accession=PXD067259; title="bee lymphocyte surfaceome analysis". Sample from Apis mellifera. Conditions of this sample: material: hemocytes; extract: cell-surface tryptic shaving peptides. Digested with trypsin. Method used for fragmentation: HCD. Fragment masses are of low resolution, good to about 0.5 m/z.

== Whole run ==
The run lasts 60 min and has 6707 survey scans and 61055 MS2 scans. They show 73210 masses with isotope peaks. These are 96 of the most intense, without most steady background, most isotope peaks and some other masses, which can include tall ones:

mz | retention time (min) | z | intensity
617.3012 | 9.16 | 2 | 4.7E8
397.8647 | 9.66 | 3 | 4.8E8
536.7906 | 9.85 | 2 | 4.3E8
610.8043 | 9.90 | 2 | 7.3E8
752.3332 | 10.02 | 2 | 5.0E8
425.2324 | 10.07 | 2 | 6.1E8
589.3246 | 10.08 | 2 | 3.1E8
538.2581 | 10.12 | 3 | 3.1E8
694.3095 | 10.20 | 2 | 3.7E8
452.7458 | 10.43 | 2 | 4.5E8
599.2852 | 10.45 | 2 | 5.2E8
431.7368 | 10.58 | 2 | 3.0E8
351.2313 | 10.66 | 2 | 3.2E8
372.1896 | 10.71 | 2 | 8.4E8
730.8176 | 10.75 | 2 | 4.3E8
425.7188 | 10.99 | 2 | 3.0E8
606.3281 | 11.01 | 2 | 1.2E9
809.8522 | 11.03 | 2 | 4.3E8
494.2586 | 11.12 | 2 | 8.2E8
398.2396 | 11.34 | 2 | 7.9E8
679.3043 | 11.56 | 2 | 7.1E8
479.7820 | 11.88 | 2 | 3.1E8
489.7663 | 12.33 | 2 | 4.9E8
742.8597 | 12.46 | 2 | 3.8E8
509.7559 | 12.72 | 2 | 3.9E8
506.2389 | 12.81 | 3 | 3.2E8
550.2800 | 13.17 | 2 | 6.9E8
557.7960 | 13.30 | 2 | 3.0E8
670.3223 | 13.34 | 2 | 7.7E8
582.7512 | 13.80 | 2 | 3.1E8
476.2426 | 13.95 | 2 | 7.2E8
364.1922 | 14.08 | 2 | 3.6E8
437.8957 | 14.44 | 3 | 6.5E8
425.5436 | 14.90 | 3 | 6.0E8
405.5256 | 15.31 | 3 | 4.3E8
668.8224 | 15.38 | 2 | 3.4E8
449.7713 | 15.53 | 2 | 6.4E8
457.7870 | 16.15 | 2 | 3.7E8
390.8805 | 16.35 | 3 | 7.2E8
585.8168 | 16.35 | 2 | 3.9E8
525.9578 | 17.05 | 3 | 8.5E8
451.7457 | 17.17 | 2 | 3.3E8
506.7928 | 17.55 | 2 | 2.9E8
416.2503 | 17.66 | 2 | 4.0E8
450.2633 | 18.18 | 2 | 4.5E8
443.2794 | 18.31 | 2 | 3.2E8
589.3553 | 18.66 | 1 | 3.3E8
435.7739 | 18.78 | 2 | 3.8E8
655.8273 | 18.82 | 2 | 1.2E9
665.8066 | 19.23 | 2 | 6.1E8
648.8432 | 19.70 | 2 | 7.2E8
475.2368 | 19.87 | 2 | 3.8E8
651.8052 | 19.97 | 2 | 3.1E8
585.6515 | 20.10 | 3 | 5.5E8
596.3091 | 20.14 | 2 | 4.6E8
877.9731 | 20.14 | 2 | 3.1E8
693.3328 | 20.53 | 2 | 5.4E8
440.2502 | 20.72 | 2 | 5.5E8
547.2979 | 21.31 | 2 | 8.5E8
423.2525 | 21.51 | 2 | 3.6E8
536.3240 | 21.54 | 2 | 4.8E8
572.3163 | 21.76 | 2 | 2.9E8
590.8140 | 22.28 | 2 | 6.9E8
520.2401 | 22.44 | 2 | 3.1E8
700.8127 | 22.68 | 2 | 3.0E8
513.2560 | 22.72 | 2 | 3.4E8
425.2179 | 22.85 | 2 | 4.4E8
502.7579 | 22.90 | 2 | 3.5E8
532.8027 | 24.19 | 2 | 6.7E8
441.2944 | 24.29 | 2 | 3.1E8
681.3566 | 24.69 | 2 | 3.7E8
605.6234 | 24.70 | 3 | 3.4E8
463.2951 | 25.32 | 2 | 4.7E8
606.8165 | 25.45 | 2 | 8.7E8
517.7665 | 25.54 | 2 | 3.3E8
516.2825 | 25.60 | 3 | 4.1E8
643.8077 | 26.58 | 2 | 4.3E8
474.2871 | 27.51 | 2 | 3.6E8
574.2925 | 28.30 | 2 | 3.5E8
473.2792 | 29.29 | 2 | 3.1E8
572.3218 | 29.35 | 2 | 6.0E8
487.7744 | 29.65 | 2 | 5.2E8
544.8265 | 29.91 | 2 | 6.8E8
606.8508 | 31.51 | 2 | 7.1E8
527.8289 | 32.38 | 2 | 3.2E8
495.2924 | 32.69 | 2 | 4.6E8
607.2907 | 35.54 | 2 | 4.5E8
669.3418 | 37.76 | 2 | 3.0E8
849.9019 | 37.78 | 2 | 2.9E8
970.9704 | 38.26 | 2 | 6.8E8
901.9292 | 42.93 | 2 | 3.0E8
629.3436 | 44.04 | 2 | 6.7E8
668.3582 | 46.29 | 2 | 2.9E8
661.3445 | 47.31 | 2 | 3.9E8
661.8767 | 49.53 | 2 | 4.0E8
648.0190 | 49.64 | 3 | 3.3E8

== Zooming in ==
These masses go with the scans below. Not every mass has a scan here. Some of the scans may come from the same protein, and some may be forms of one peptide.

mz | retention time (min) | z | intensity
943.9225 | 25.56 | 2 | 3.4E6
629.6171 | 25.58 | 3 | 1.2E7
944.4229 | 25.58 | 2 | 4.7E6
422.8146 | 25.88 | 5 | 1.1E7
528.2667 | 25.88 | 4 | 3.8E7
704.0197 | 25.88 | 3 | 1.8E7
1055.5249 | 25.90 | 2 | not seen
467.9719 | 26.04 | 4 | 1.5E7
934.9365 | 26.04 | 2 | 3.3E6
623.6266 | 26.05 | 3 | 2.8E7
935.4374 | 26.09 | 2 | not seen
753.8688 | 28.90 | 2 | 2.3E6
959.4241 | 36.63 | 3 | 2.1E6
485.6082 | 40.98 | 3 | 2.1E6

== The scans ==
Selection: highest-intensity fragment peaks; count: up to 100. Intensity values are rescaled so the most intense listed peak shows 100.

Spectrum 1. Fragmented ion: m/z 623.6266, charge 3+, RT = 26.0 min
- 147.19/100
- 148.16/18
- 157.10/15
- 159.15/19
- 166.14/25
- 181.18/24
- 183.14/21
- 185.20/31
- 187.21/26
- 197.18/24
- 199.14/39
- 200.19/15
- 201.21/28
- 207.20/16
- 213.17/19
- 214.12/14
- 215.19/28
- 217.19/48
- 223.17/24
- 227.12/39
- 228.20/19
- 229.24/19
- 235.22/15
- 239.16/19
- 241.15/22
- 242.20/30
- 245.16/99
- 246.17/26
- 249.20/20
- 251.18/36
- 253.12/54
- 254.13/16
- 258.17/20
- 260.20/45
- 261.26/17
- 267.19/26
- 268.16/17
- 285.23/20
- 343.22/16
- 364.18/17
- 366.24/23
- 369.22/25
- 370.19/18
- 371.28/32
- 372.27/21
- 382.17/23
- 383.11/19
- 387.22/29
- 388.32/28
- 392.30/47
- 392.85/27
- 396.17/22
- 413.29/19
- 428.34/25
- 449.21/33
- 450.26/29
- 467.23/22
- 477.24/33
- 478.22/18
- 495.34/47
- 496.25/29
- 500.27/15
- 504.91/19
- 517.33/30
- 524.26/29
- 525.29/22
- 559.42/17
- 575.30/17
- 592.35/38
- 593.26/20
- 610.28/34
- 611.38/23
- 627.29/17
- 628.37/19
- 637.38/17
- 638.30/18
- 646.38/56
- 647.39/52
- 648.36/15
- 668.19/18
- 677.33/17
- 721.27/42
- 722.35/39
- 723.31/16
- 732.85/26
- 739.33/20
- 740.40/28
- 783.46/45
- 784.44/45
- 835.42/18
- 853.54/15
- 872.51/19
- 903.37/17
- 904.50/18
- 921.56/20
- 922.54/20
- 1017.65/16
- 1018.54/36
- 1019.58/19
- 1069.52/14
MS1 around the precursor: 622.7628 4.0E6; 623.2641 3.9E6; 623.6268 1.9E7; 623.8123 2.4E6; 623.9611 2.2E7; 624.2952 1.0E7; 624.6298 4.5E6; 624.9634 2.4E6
Peaks accounted for:
| m/z | ion |
|---|---|
| 147.19 | y(1) +K |
| 260.20 | y(2) +I |
| 388.32 | y(3) +Q |
| 517.33 | y(4) +E |
| 646.38 | y(5) +E |
| 783.46 | y(6) +H |
| 392.30 | y(6)++ |
| 245.16 | b(2) +ED |
| 495.34 | b(4) +LH |
| 610.28 | b(5) +D |
| 739.33 | b(6) +E |
| 242.20 | y(2)-H2O |
| 628.37 | y(5)-H2O |
| 227.12 | b(2)-H2O |
| 477.24 | b(4)-H2O |
| 217.19 | a(2) |
| 467.23 | a(4) |
| 500.27 | y(4)-NH3 or y(8)-H2O++ |
Peptide call: EDLHDEISFHEEQIK
Posterior probability: 99%

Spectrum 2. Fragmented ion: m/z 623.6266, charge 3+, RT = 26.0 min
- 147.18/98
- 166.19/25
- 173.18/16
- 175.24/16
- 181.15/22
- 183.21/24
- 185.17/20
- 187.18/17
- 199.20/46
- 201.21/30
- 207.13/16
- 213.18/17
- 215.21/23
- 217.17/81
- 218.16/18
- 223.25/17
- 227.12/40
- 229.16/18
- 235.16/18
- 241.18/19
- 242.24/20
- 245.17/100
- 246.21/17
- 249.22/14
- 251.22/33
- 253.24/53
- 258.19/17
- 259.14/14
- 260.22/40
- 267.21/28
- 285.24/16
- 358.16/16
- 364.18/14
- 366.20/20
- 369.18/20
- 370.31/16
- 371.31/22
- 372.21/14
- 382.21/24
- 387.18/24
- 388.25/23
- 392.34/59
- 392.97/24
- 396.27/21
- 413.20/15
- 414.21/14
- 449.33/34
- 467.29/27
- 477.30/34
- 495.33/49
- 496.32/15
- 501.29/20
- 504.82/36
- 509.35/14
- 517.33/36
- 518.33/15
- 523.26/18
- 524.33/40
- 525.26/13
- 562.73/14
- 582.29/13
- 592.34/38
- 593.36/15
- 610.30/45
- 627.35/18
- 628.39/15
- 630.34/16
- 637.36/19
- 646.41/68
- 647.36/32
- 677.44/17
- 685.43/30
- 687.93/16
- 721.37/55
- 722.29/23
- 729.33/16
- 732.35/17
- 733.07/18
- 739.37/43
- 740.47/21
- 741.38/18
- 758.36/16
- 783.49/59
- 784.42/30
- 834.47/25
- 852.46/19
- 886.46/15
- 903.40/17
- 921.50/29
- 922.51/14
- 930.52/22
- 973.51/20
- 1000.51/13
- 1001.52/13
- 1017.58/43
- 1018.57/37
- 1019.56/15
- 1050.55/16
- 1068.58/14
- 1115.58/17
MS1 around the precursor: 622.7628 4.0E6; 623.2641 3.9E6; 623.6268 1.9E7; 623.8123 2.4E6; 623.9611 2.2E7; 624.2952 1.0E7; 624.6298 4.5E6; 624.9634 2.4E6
The same precursor as scan 1 and at about the same time. The peaks in common include that scan's b(5), b(6), y(1), y(2), y(4), y(5), y(6) and y(6)++.
Peaks accounted for:
| m/z | ion |
|---|---|
| 147.18 | y(1) +K |
| 260.22 | y(2) +I |
| 517.33 | y(4) +EQ |
| 646.41 | y(5) +E |
| 783.49 | y(6) +H |
| 392.34 | y(6)++ |
| 930.52 | y(7) +F |
| 1017.58 | y(8) +S |
| 509.35 | y(8)++ |
| 630.34 | y(10)++ +EI |
| 687.93 | y(11)++ +D |
| 504.82 | y(12)+++ +H |
| 245.17 | b(2) +ED |
| 358.16 | b(3) +L |
| 495.33 | b(4) +H |
| 610.30 | b(5) +D |
| 739.37 | b(6) +E |
| 852.46 | b(7) +I |
| 242.24 | y(2)-H2O |
| 371.31 | y(3)-NH3 |
| 227.12 | b(2)-H2O |
| 477.30 | b(4)-H2O |
| 592.34 | b(5)-H2O |
| 721.37 | b(6)-H2O |
| 834.47 | b(7)-H2O |
| 921.50 | b(8)-H2O |
| 1068.58 | b(9)-H2O |
| 217.17 | a(2) |
| 467.29 | a(4) |
| 582.29 | a(5) |
| 496.32 | b(4) iso1 |
| 518.33 | y(4) iso1 |
| 593.36 | b(5)-H2O iso1 |
| 647.36 | y(5) iso1 |
| 722.29 | b(6)-H2O iso1 |
| 740.47 | b(6) iso1 |
| 784.42 | y(6) iso1 |
| 922.51 | b(8)-H2O iso1 |
Peptide call: EDLHDEISFHEEQIK
Posterior probability: 99%

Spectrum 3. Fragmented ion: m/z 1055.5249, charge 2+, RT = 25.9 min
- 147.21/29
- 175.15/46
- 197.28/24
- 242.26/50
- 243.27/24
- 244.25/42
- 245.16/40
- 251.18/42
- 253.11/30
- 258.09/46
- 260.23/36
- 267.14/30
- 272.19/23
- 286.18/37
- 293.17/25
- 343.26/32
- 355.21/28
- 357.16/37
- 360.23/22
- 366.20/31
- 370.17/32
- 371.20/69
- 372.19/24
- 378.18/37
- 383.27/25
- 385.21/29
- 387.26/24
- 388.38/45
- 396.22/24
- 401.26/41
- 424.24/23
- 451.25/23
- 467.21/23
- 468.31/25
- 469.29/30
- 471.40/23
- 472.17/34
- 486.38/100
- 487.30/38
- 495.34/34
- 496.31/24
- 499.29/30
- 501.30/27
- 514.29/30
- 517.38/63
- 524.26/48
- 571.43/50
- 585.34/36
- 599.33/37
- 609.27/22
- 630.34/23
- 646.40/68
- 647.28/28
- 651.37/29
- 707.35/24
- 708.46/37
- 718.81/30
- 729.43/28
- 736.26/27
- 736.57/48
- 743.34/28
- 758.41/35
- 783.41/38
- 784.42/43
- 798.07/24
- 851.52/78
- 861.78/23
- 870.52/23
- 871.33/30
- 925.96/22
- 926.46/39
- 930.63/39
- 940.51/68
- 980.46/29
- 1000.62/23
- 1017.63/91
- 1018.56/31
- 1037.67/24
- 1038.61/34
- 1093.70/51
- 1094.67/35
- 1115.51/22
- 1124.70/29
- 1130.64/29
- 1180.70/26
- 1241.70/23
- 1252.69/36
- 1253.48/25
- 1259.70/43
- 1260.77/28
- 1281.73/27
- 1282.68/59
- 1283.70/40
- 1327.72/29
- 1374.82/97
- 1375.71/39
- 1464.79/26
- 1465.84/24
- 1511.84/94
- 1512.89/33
Relative to scan 1, the neutral mass is about 241.18 Da heavier. The peaks in common include that scan's y(1), y(2), y(3), y(4), y(5) and y(6). Moved by the same mass: scan 1's b(2) to 486.38 (b(4) here), b(4) to 736.57 (b(6) here), b(5) to 851.52 (b(7) here), b(6) to 980.46 (b(8) here).
Peaks accounted for:
| m/z | ion |
|---|---|
| 147.21 | y(1) +K |
| 260.23 | y(2) +I |
| 388.38 | y(3) +Q |
| 517.38 | y(4) +E |
| 646.40 | y(5) +E |
| 783.41 | y(6) +H |
| 930.63 | y(7) +F |
| 1017.63 | y(8) +S |
| 1130.64 | y(9) +I |
| 1259.70 | y(10) +E |
| 630.34 | y(10)++ |
| 1374.82 | y(11) +D |
| 1511.84 | y(12) +H |
| 870.52 | y(14)++ +DL |
| 242.26 | b(2) +LK |
| 371.20 | b(3) +E |
| 486.38 | b(4) +D |
| 599.33 | b(5) +L |
| 736.57 | b(6) +H |
| 851.52 | b(7) +D |
| 980.46 | b(8) +E |
| 1093.70 | b(9) +I |
| 1180.70 | b(10) +S |
| 1327.72 | b(11) +F |
| 1464.79 | b(12) +H |
| 1000.62 | y(8)-NH3 |
| 1241.70 | y(10)-H2O |
| 468.31 | b(4)-H2O |
| 469.29 | b(4)-NH3 |
| 343.26 | a(3) |
| 571.43 | a(5) |
| 372.19 | b(3) iso1 |
| 487.30 | b(4) iso1 |
| 647.28 | y(5) iso1 |
| 1018.56 | y(8) iso1 |
| 1094.67 | b(9) iso1 |
| 1260.77 | y(10) iso1 |
| 1375.71 | y(11) iso1 |
| 1465.84 | b(12) iso1 |
| 1512.89 | y(12) iso1 |
Peptide call: LKEDLHDEISFHEEQIK
Posterior probability: 99%

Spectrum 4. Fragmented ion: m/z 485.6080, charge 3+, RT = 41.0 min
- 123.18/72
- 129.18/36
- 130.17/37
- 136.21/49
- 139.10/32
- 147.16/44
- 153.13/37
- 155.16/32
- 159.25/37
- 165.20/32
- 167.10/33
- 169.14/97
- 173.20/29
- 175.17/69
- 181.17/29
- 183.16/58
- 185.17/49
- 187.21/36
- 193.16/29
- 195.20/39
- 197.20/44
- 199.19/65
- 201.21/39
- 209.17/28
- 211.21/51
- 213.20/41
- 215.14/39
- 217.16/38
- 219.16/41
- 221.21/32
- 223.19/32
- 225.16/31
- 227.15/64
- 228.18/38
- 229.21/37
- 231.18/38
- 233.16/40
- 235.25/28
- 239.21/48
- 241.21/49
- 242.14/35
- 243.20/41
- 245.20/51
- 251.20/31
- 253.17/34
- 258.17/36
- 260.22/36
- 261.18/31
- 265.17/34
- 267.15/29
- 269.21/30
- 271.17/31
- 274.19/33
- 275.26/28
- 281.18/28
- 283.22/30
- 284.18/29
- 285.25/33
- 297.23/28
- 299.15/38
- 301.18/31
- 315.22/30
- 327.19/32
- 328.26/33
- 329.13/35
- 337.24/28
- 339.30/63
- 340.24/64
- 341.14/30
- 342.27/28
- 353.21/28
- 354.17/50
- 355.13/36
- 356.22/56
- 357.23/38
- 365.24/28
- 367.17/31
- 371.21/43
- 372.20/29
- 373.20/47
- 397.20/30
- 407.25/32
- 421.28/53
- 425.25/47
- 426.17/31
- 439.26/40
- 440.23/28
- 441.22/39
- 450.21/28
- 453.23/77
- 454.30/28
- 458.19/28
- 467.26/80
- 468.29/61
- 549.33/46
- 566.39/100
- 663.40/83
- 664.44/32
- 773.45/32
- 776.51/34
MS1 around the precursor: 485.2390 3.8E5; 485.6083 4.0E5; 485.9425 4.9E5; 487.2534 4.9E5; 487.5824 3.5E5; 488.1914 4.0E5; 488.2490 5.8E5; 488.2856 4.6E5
Peaks accounted for:
| m/z | ion |
|---|---|
| 175.17 | y(1) +R |
| 274.19 | y(2) +V |
| 421.28 | y(3) +F |
| 549.33 | y(4) +Q |
| 663.40 | y(5) +N |
| 776.51 | y(6) +L |
| 239.21 | b(2) +HT |
| 354.17 | b(3) +D |
| 453.23 | b(4) +V |
| 566.39 | b(5) +L |
| 340.24 | b(6)++ +I |
| 397.20 | b(7)++ +L |
| 454.30 | b(4) iso1 |
| 664.44 | y(5) iso1 |
Peptide call: HTDVLILNQFVR
Posterior probability: 99%

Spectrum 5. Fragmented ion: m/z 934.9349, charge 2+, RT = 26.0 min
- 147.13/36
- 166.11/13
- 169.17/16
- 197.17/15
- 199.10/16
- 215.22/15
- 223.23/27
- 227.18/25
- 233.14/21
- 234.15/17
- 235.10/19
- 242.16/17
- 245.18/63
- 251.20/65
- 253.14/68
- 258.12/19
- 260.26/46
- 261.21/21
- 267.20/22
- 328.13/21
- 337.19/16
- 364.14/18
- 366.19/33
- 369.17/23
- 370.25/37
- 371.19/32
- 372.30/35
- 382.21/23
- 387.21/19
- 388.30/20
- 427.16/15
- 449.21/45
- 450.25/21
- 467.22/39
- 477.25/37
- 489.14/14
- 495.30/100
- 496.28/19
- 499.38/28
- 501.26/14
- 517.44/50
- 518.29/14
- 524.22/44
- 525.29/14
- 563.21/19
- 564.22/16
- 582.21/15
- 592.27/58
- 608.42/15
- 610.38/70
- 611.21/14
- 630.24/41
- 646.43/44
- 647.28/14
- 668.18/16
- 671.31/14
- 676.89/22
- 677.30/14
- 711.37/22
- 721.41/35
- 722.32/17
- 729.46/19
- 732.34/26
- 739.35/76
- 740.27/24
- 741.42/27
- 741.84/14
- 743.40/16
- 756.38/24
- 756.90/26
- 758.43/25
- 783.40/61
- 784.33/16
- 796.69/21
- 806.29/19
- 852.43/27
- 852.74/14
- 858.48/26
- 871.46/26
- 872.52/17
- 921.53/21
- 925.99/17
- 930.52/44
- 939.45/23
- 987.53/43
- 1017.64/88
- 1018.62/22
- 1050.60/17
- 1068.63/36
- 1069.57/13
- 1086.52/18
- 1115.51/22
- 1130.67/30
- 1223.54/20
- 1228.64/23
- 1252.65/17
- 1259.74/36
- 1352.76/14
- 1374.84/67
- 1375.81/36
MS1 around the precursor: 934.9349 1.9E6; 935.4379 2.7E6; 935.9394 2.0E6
The same neutral mass as scan 1, at another charge and at about the same time. Shared peaks include that scan's b(5), b(6), y(1), y(2), y(3), y(4), y(5) and y(6).
Peaks accounted for:
| m/z | ion |
|---|---|
| 147.13 | y(1) +K |
| 260.26 | y(2) +I |
| 388.30 | y(3) +Q |
| 517.44 | y(4) +E |
| 646.43 | y(5) +E |
| 783.40 | y(6) +H |
| 930.52 | y(7) +F |
| 1017.64 | y(8) +S |
| 1130.67 | y(9) +I |
| 1259.74 | y(10) +E |
| 1374.84 | y(11) +D |
| 245.18 | b(2) +ED |
| 495.30 | b(4) +LH |
| 610.38 | b(5) +D |
| 739.35 | b(6) +E |
| 852.43 | b(7) +I |
| 939.45 | b(8) +S |
| 1086.52 | b(9) +F |
| 1223.54 | b(10) +H |
| 1352.76 | b(11) +E |
| 370.25 | y(3)-H2O |
| 499.38 | y(4)-H2O |
| 227.18 | b(2)-H2O |
| 477.25 | b(4)-H2O |
| 592.27 | b(5)-H2O |
| 721.41 | b(6)-H2O |
| 921.53 | b(8)-H2O |
| 711.37 | a(6) |
| 925.99 | p-H2O++ |
| 496.28 | b(4) iso1 |
| 518.29 | y(4) iso1 |
| 611.21 | b(5) iso1 |
| 647.28 | y(5) iso1 |
| 722.32 | b(6)-H2O iso1 |
| 740.27 | b(6) iso1 |
| 784.33 | y(6) iso1 |
| 1018.62 | y(8) iso1 |
| 1375.81 | y(11) iso1 |
Peptide call: EDLHDEISFHEEQIK
Posterior probability: 99%

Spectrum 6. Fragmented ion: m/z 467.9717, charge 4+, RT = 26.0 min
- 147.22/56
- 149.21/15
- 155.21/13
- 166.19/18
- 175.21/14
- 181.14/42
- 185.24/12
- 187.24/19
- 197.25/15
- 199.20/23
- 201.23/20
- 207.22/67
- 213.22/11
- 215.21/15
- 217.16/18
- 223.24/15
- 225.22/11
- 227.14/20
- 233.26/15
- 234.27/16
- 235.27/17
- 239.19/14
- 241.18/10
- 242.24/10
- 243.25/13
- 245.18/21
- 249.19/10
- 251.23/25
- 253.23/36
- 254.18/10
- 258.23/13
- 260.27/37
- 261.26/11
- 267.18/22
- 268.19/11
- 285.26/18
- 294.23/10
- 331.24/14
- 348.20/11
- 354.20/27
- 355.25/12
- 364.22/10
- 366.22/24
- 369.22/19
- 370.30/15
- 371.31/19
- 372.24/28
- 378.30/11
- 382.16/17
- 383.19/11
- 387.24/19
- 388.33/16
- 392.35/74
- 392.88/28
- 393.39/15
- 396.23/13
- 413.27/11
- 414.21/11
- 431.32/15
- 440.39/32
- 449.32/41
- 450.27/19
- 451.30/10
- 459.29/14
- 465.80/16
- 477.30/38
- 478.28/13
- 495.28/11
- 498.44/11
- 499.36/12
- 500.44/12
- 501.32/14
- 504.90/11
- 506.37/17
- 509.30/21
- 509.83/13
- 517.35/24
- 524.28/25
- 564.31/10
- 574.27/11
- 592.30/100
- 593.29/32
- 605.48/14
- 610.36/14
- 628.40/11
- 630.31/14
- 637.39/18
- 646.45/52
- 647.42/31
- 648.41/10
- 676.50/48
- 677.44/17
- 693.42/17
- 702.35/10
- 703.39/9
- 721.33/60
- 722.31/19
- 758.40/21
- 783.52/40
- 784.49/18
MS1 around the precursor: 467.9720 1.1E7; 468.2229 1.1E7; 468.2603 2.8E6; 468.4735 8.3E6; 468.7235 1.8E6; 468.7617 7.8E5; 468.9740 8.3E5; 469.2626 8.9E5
The same neutral mass as scan 1, in a different charge state and at about the same time. Shared peaks include that scan's b(5), y(1), y(2), y(3), y(4), y(5), y(6) and y(6)++.
Peaks accounted for:
| m/z | ion |
|---|---|
| 147.22 | y(1) +K |
| 260.27 | y(2) +I |
| 388.33 | y(3) +Q |
| 517.35 | y(4) +E |
| 646.45 | y(5) +E |
| 783.52 | y(6) +H |
| 392.35 | y(6)++ |
| 465.80 | y(7)++ +F |
| 509.30 | y(8)++ +S |
| 245.18 | b(2) +ED |
| 495.28 | b(4) +LH |
| 610.36 | b(5) +D |
| 242.24 | y(2)-H2O |
| 628.40 | y(5)-H2O |
| 227.14 | b(2)-H2O |
| 477.30 | b(4)-H2O |
| 592.30 | b(5)-H2O |
| 721.33 | b(6)-H2O |
| 217.16 | a(2) |
| 478.28 | b(4)-H2O iso1 |
| 593.29 | b(5)-H2O iso1 |
| 722.31 | b(6)-H2O iso1 |
| 784.49 | y(6) iso1 |
Peptide call: EDLHDEISFHEEQIK
Posterior probability: 99%

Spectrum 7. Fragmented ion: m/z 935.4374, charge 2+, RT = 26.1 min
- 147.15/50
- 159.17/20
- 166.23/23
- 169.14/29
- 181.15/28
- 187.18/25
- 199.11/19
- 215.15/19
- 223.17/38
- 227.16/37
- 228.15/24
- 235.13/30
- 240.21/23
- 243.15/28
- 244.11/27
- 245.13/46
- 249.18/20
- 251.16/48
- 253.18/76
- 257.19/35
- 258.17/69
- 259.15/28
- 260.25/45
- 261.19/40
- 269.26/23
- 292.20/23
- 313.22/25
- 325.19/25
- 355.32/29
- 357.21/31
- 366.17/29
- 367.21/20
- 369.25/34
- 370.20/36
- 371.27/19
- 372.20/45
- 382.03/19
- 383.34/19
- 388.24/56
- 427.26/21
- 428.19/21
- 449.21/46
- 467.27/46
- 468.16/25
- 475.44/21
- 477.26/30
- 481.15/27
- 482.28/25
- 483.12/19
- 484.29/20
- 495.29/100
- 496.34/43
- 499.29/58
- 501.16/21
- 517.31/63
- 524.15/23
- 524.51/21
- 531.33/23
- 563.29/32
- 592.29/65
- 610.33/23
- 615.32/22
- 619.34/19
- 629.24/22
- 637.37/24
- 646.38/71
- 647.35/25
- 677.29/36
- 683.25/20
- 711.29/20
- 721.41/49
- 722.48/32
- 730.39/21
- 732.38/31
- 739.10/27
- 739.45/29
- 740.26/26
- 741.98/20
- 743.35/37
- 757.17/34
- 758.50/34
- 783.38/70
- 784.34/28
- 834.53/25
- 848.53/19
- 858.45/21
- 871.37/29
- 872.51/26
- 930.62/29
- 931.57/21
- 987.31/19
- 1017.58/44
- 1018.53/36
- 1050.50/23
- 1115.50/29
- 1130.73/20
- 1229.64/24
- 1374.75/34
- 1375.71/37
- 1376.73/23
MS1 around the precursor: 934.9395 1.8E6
Peaks accounted for:
| m/z | ion |
|---|---|
| 147.15 | y(1) +K |
| 260.25 | y(2) +I |
| 388.24 | y(3) +Q |
| 517.31 | y(4) +E |
| 646.38 | y(5) +E |
| 783.38 | y(6) +H |
| 930.62 | y(7) +F |
| 1017.58 | y(8) +S |
| 1130.73 | y(9) +I |
| 1374.75 | y(11) +DE |
| 245.13 | b(2) +ED |
| 495.29 | b(4) +LH |
| 610.33 | b(5) +D |
| 739.45 | b(6) +E |
| 227.16 | b(2)-H2O |
| 477.26 | b(4)-H2O |
| 592.29 | b(5)-H2O |
| 721.41 | b(6)-H2O |
| 467.27 | a(4) |
| 711.29 | a(6) |
| 496.34 | b(4) iso1 |
| 647.35 | y(5) iso1 |
| 784.34 | y(6) iso1 |
| 931.57 | y(7) iso1 |
| 1018.53 | y(8) iso1 |
| 1375.71 | y(11) iso1 |
Peptide call: EDLHDEISFHEEQIK isolated at M+1
Posterior probability: 99%

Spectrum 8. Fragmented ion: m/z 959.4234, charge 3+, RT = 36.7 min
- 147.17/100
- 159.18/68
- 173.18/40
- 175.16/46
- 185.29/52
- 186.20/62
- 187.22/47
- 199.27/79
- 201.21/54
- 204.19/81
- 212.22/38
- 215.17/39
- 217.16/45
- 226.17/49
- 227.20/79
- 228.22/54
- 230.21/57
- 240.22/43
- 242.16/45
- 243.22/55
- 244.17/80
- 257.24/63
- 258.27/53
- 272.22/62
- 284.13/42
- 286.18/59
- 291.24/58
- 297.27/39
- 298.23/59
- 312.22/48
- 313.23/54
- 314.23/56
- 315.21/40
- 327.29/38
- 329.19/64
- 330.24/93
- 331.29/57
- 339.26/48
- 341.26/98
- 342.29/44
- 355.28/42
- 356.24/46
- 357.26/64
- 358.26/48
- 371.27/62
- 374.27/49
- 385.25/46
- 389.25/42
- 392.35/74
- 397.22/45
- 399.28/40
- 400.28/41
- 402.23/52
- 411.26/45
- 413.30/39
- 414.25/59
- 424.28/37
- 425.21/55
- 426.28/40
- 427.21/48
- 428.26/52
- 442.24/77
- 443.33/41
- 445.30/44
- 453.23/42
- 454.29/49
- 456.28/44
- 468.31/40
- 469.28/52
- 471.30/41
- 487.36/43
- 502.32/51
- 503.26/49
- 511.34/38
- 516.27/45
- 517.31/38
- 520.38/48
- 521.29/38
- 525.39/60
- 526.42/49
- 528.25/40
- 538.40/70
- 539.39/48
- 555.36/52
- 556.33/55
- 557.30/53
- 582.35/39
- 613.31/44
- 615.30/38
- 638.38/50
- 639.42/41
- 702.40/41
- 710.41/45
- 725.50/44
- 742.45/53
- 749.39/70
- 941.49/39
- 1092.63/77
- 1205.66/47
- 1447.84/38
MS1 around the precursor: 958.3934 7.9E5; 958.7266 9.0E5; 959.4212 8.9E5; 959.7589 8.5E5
Peaks accounted for: nothing assigned
Peptide call: not identified

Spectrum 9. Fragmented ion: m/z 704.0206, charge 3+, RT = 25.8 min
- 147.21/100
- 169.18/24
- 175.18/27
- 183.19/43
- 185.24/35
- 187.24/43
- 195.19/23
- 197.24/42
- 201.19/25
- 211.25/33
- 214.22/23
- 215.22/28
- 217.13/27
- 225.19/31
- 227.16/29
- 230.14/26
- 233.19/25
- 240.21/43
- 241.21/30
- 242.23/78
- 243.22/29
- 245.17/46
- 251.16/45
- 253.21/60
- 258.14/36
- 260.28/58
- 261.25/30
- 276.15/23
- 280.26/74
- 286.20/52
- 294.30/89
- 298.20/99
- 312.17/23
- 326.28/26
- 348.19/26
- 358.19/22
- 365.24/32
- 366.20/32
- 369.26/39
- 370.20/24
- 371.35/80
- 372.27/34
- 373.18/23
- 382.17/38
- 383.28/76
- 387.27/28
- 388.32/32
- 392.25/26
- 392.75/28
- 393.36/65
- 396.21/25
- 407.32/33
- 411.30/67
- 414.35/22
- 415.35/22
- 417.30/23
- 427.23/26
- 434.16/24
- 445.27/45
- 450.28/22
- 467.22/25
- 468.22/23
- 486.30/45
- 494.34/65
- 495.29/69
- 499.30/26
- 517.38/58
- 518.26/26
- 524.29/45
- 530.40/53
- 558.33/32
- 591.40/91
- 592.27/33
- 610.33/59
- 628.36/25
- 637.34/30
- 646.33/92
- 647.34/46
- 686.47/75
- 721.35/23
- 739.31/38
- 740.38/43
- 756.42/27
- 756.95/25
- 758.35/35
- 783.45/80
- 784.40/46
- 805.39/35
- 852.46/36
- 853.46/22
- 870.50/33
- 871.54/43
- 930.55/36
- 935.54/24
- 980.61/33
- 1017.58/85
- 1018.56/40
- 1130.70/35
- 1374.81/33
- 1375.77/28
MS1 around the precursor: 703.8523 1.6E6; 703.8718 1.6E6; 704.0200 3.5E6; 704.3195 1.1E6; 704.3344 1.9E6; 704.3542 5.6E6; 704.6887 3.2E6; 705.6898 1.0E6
Same neutral mass as scan 3, at another charge and at about the same time. Recurring here: scan 3's y(4), y(5), y(6), y(7), y(8), y(9), y(11) and y(14)++.
Peaks accounted for:
| m/z | ion |
|---|---|
| 147.21 | y(1) +K |
| 260.28 | y(2) +I |
| 388.32 | y(3) +Q |
| 517.38 | y(4) +E |
| 646.33 | y(5) +E |
| 783.45 | y(6) +H |
| 392.25 | y(6)++ |
| 930.55 | y(7) +F |
| 1017.58 | y(8) +S |
| 1130.70 | y(9) +I |
| 1374.81 | y(11) +DE |
| 756.42 | y(12)++ +H |
| 870.50 | y(14)++ +DL |
| 242.23 | b(2) +LK |
| 371.35 | b(3) +E |
| 486.30 | b(4) +D |
| 980.61 | b(8) |
| 628.36 | y(5)-H2O |
| 214.22 | a(2) |
| 518.26 | y(4) iso1 |
| 647.34 | y(5) iso1 |
| 784.40 | y(6) iso1 |
| 1018.56 | y(8) iso1 |
| 1375.77 | y(11) iso1 |
Peptide call: LKEDLHDEISFHEEQIK
Posterior probability: 99%

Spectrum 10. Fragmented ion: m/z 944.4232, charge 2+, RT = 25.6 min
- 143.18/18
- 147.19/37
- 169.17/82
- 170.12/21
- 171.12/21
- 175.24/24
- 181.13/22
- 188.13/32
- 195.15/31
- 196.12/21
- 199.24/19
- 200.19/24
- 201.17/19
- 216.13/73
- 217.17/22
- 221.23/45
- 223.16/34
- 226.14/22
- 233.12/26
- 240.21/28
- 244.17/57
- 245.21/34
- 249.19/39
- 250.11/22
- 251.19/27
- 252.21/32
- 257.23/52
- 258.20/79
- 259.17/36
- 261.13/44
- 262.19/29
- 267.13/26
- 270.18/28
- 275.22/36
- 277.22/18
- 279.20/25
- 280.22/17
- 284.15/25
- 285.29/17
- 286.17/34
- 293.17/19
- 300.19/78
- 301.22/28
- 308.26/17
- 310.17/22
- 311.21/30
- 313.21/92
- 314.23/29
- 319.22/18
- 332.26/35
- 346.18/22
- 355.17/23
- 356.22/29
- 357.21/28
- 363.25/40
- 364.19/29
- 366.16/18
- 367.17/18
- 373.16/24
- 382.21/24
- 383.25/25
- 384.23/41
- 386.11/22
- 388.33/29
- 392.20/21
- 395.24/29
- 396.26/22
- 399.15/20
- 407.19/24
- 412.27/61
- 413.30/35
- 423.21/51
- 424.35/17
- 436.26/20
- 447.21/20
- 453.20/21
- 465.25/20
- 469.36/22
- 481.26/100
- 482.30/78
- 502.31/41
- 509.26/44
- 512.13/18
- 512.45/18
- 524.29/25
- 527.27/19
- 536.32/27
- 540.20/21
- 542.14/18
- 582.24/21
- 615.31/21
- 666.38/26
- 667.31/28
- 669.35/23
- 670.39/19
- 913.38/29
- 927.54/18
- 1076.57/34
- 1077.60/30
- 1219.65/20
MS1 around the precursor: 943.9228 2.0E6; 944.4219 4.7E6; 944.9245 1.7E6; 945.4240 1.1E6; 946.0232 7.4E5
Peaks accounted for:
| m/z | ion |
|---|---|
| 147.19 | y(1) +K |
| 275.22 | y(2) +Q |
| 388.33 | y(3) +L |
| 502.31 | y(4) +N |
| 261.13 | b(2) +ME |
| 332.26 | b(3) +A |
| 540.20 | b(5) +AH |
| 669.35 | b(6) +E |
| 257.23 | y(2)-H2O |
| 233.12 | a(2) |
Peptide call: MEAAHEDQYFYNLQK isolated at M+1
Posterior probability: 90%

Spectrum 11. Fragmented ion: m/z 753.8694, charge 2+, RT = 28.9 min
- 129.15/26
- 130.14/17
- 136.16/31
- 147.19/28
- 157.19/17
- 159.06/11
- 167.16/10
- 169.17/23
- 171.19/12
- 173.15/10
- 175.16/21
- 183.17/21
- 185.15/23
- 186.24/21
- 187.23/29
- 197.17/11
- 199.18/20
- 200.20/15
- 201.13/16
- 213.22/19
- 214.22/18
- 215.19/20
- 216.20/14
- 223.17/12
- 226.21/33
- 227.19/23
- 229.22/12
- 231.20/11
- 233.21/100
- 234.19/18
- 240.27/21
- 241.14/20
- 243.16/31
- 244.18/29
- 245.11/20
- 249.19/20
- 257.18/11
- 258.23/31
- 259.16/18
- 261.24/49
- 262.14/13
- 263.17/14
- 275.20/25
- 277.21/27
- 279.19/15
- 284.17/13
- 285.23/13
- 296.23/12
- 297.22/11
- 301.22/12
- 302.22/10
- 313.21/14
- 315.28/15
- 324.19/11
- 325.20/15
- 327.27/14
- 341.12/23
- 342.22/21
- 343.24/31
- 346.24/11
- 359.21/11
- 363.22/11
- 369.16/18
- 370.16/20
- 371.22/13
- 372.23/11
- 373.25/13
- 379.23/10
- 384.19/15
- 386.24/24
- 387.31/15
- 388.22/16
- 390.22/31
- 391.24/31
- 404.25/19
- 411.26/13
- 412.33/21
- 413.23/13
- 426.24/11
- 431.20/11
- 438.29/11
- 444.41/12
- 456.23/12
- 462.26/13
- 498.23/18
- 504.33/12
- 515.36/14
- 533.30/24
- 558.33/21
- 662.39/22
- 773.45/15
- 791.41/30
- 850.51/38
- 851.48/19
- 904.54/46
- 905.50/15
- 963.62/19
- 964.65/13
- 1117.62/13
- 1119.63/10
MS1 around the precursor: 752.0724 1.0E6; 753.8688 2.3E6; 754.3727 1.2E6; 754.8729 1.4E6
Peaks accounted for:
| m/z | ion |
|---|---|
| 147.19 | y(1) +K |
| 275.20 | y(2) +Q |
| 404.25 | y(3) +E |
| 533.30 | y(4) +E |
| 662.39 | y(5) +E |
| 791.41 | y(6) +E |
| 904.54 | y(7) +I |
| 1117.62 | y(9) +NV |
| 261.24 | b(2) +IF |
| 390.22 | b(3) +E |
| 504.33 | b(4) +N |
| 129.15 | y(1)-H2O |
| 257.18 | y(2)-H2O |
| 258.23 | y(2)-NH3 |
| 386.24 | y(3)-H2O |
| 243.16 | b(2)-H2O |
| 233.21 | a(2) |
| 905.50 | y(7) iso1 |
Peptide call: IFENVIEEEEQK
Posterior probability: 99%

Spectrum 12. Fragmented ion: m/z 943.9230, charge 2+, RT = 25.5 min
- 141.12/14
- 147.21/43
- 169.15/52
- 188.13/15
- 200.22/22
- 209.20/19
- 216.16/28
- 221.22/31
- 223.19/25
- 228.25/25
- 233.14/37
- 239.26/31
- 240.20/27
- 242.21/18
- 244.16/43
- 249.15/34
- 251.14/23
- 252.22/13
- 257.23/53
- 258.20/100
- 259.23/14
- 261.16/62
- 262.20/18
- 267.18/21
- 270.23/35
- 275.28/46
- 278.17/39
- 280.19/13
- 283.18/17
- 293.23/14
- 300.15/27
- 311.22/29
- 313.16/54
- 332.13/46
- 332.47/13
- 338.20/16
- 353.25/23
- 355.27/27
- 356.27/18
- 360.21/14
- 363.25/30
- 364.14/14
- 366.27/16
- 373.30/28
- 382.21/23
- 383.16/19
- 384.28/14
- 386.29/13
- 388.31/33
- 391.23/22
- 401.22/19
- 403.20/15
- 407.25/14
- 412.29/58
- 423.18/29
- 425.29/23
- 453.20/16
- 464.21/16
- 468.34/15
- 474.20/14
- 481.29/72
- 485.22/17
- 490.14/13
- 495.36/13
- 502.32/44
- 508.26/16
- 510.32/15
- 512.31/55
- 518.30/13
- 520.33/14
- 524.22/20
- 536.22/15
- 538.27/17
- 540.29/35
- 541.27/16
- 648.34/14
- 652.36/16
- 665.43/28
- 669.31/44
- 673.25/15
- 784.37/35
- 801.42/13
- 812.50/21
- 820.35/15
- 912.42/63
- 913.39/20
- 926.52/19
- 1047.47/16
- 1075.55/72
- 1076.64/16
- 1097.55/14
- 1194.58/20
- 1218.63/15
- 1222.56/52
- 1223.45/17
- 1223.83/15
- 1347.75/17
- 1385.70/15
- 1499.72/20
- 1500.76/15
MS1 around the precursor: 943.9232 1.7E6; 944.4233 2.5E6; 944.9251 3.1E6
Peaks accounted for:
| m/z | ion |
|---|---|
| 147.21 | y(1) +K |
| 275.28 | y(2) +Q |
| 388.31 | y(3) +L |
| 502.32 | y(4) +N |
| 665.43 | y(5) +Y |
| 812.50 | y(6) +F |
| 1218.63 | y(9) +DQY |
| 1347.75 | y(10) +E |
| 261.16 | b(2) +ME |
| 332.13 | b(3) +A |
| 403.20 | b(4) +A |
| 540.29 | b(5) +H |
| 669.31 | b(6) +E |
| 784.37 | b(7) +D |
| 912.42 | b(8) +Q |
| 1075.55 | b(9) +Y |
| 1222.56 | b(10) +F |
| 1385.70 | b(11) +Y |
| 1499.72 | b(12) +N |
| 257.23 | y(2)-H2O |
| 258.20 | y(2)-NH3 |
| 233.14 | a(2) |
| 512.31 | a(5) |
| 1047.47 | a(9) |
| 1194.58 | a(10) |
| 541.27 | b(5) iso1 |
| 913.39 | b(8) iso1 |
| 1076.64 | b(9) iso1 |
| 1223.45 | b(10) iso1 |
| 1500.76 | b(12) iso1 |
Peptide call: MEAAHEDQYFYNLQK
Posterior probability: 99%

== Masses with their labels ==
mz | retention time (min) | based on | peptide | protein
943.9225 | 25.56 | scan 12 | MEAAHEDQYFYNLQK | Regulatory protein zeste (A0A7M7IMA3)
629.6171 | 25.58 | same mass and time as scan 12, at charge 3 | MEAAHEDQYFYNLQK | Regulatory protein zeste (A0A7M7IMA3)
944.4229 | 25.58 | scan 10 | MEAAHEDQYFYNLQK isolated at M+1 | Regulatory protein zeste (A0A7M7IMA3)
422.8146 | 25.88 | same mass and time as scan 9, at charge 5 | LKEDLHDEISFHEEQIK | Regulatory protein zeste (A0A7M7IMA3)
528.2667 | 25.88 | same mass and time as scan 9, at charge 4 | LKEDLHDEISFHEEQIK | Regulatory protein zeste (A0A7M7IMA3)
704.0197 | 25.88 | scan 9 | LKEDLHDEISFHEEQIK | Regulatory protein zeste (A0A7M7IMA3)
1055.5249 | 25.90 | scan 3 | LKEDLHDEISFHEEQIK | Regulatory protein zeste (A0A7M7IMA3)
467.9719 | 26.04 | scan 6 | EDLHDEISFHEEQIK | Regulatory protein zeste (A0A7M7IMA3)
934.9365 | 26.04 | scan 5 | EDLHDEISFHEEQIK | Regulatory protein zeste (A0A7M7IMA3)
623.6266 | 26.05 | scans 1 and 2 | EDLHDEISFHEEQIK | Regulatory protein zeste (A0A7M7IMA3)
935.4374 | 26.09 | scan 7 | EDLHDEISFHEEQIK isolated at M+1 | Regulatory protein zeste (A0A7M7IMA3)
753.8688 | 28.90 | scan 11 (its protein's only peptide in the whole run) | IFENVIEEEEQK | KH domain-containing protein akap-1 (A0A7M7LND5) (rests on one peptide)
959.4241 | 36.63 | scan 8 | not assigned | -
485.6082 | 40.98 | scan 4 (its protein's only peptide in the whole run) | HTDVLILNQFVR | 28S ribosomal protein S18a, mitochondrial (A0A7M7R7P3) (rests on one peptide)

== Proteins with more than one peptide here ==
- Scans 1, 2, 3, 5, 6, 7, 9, 10 and 12: 3 peptides of Regulatory protein zeste (LOC409090, A0A7M7IMA3). These scans cover residues 340-354 and 360-376 of its 395 residues.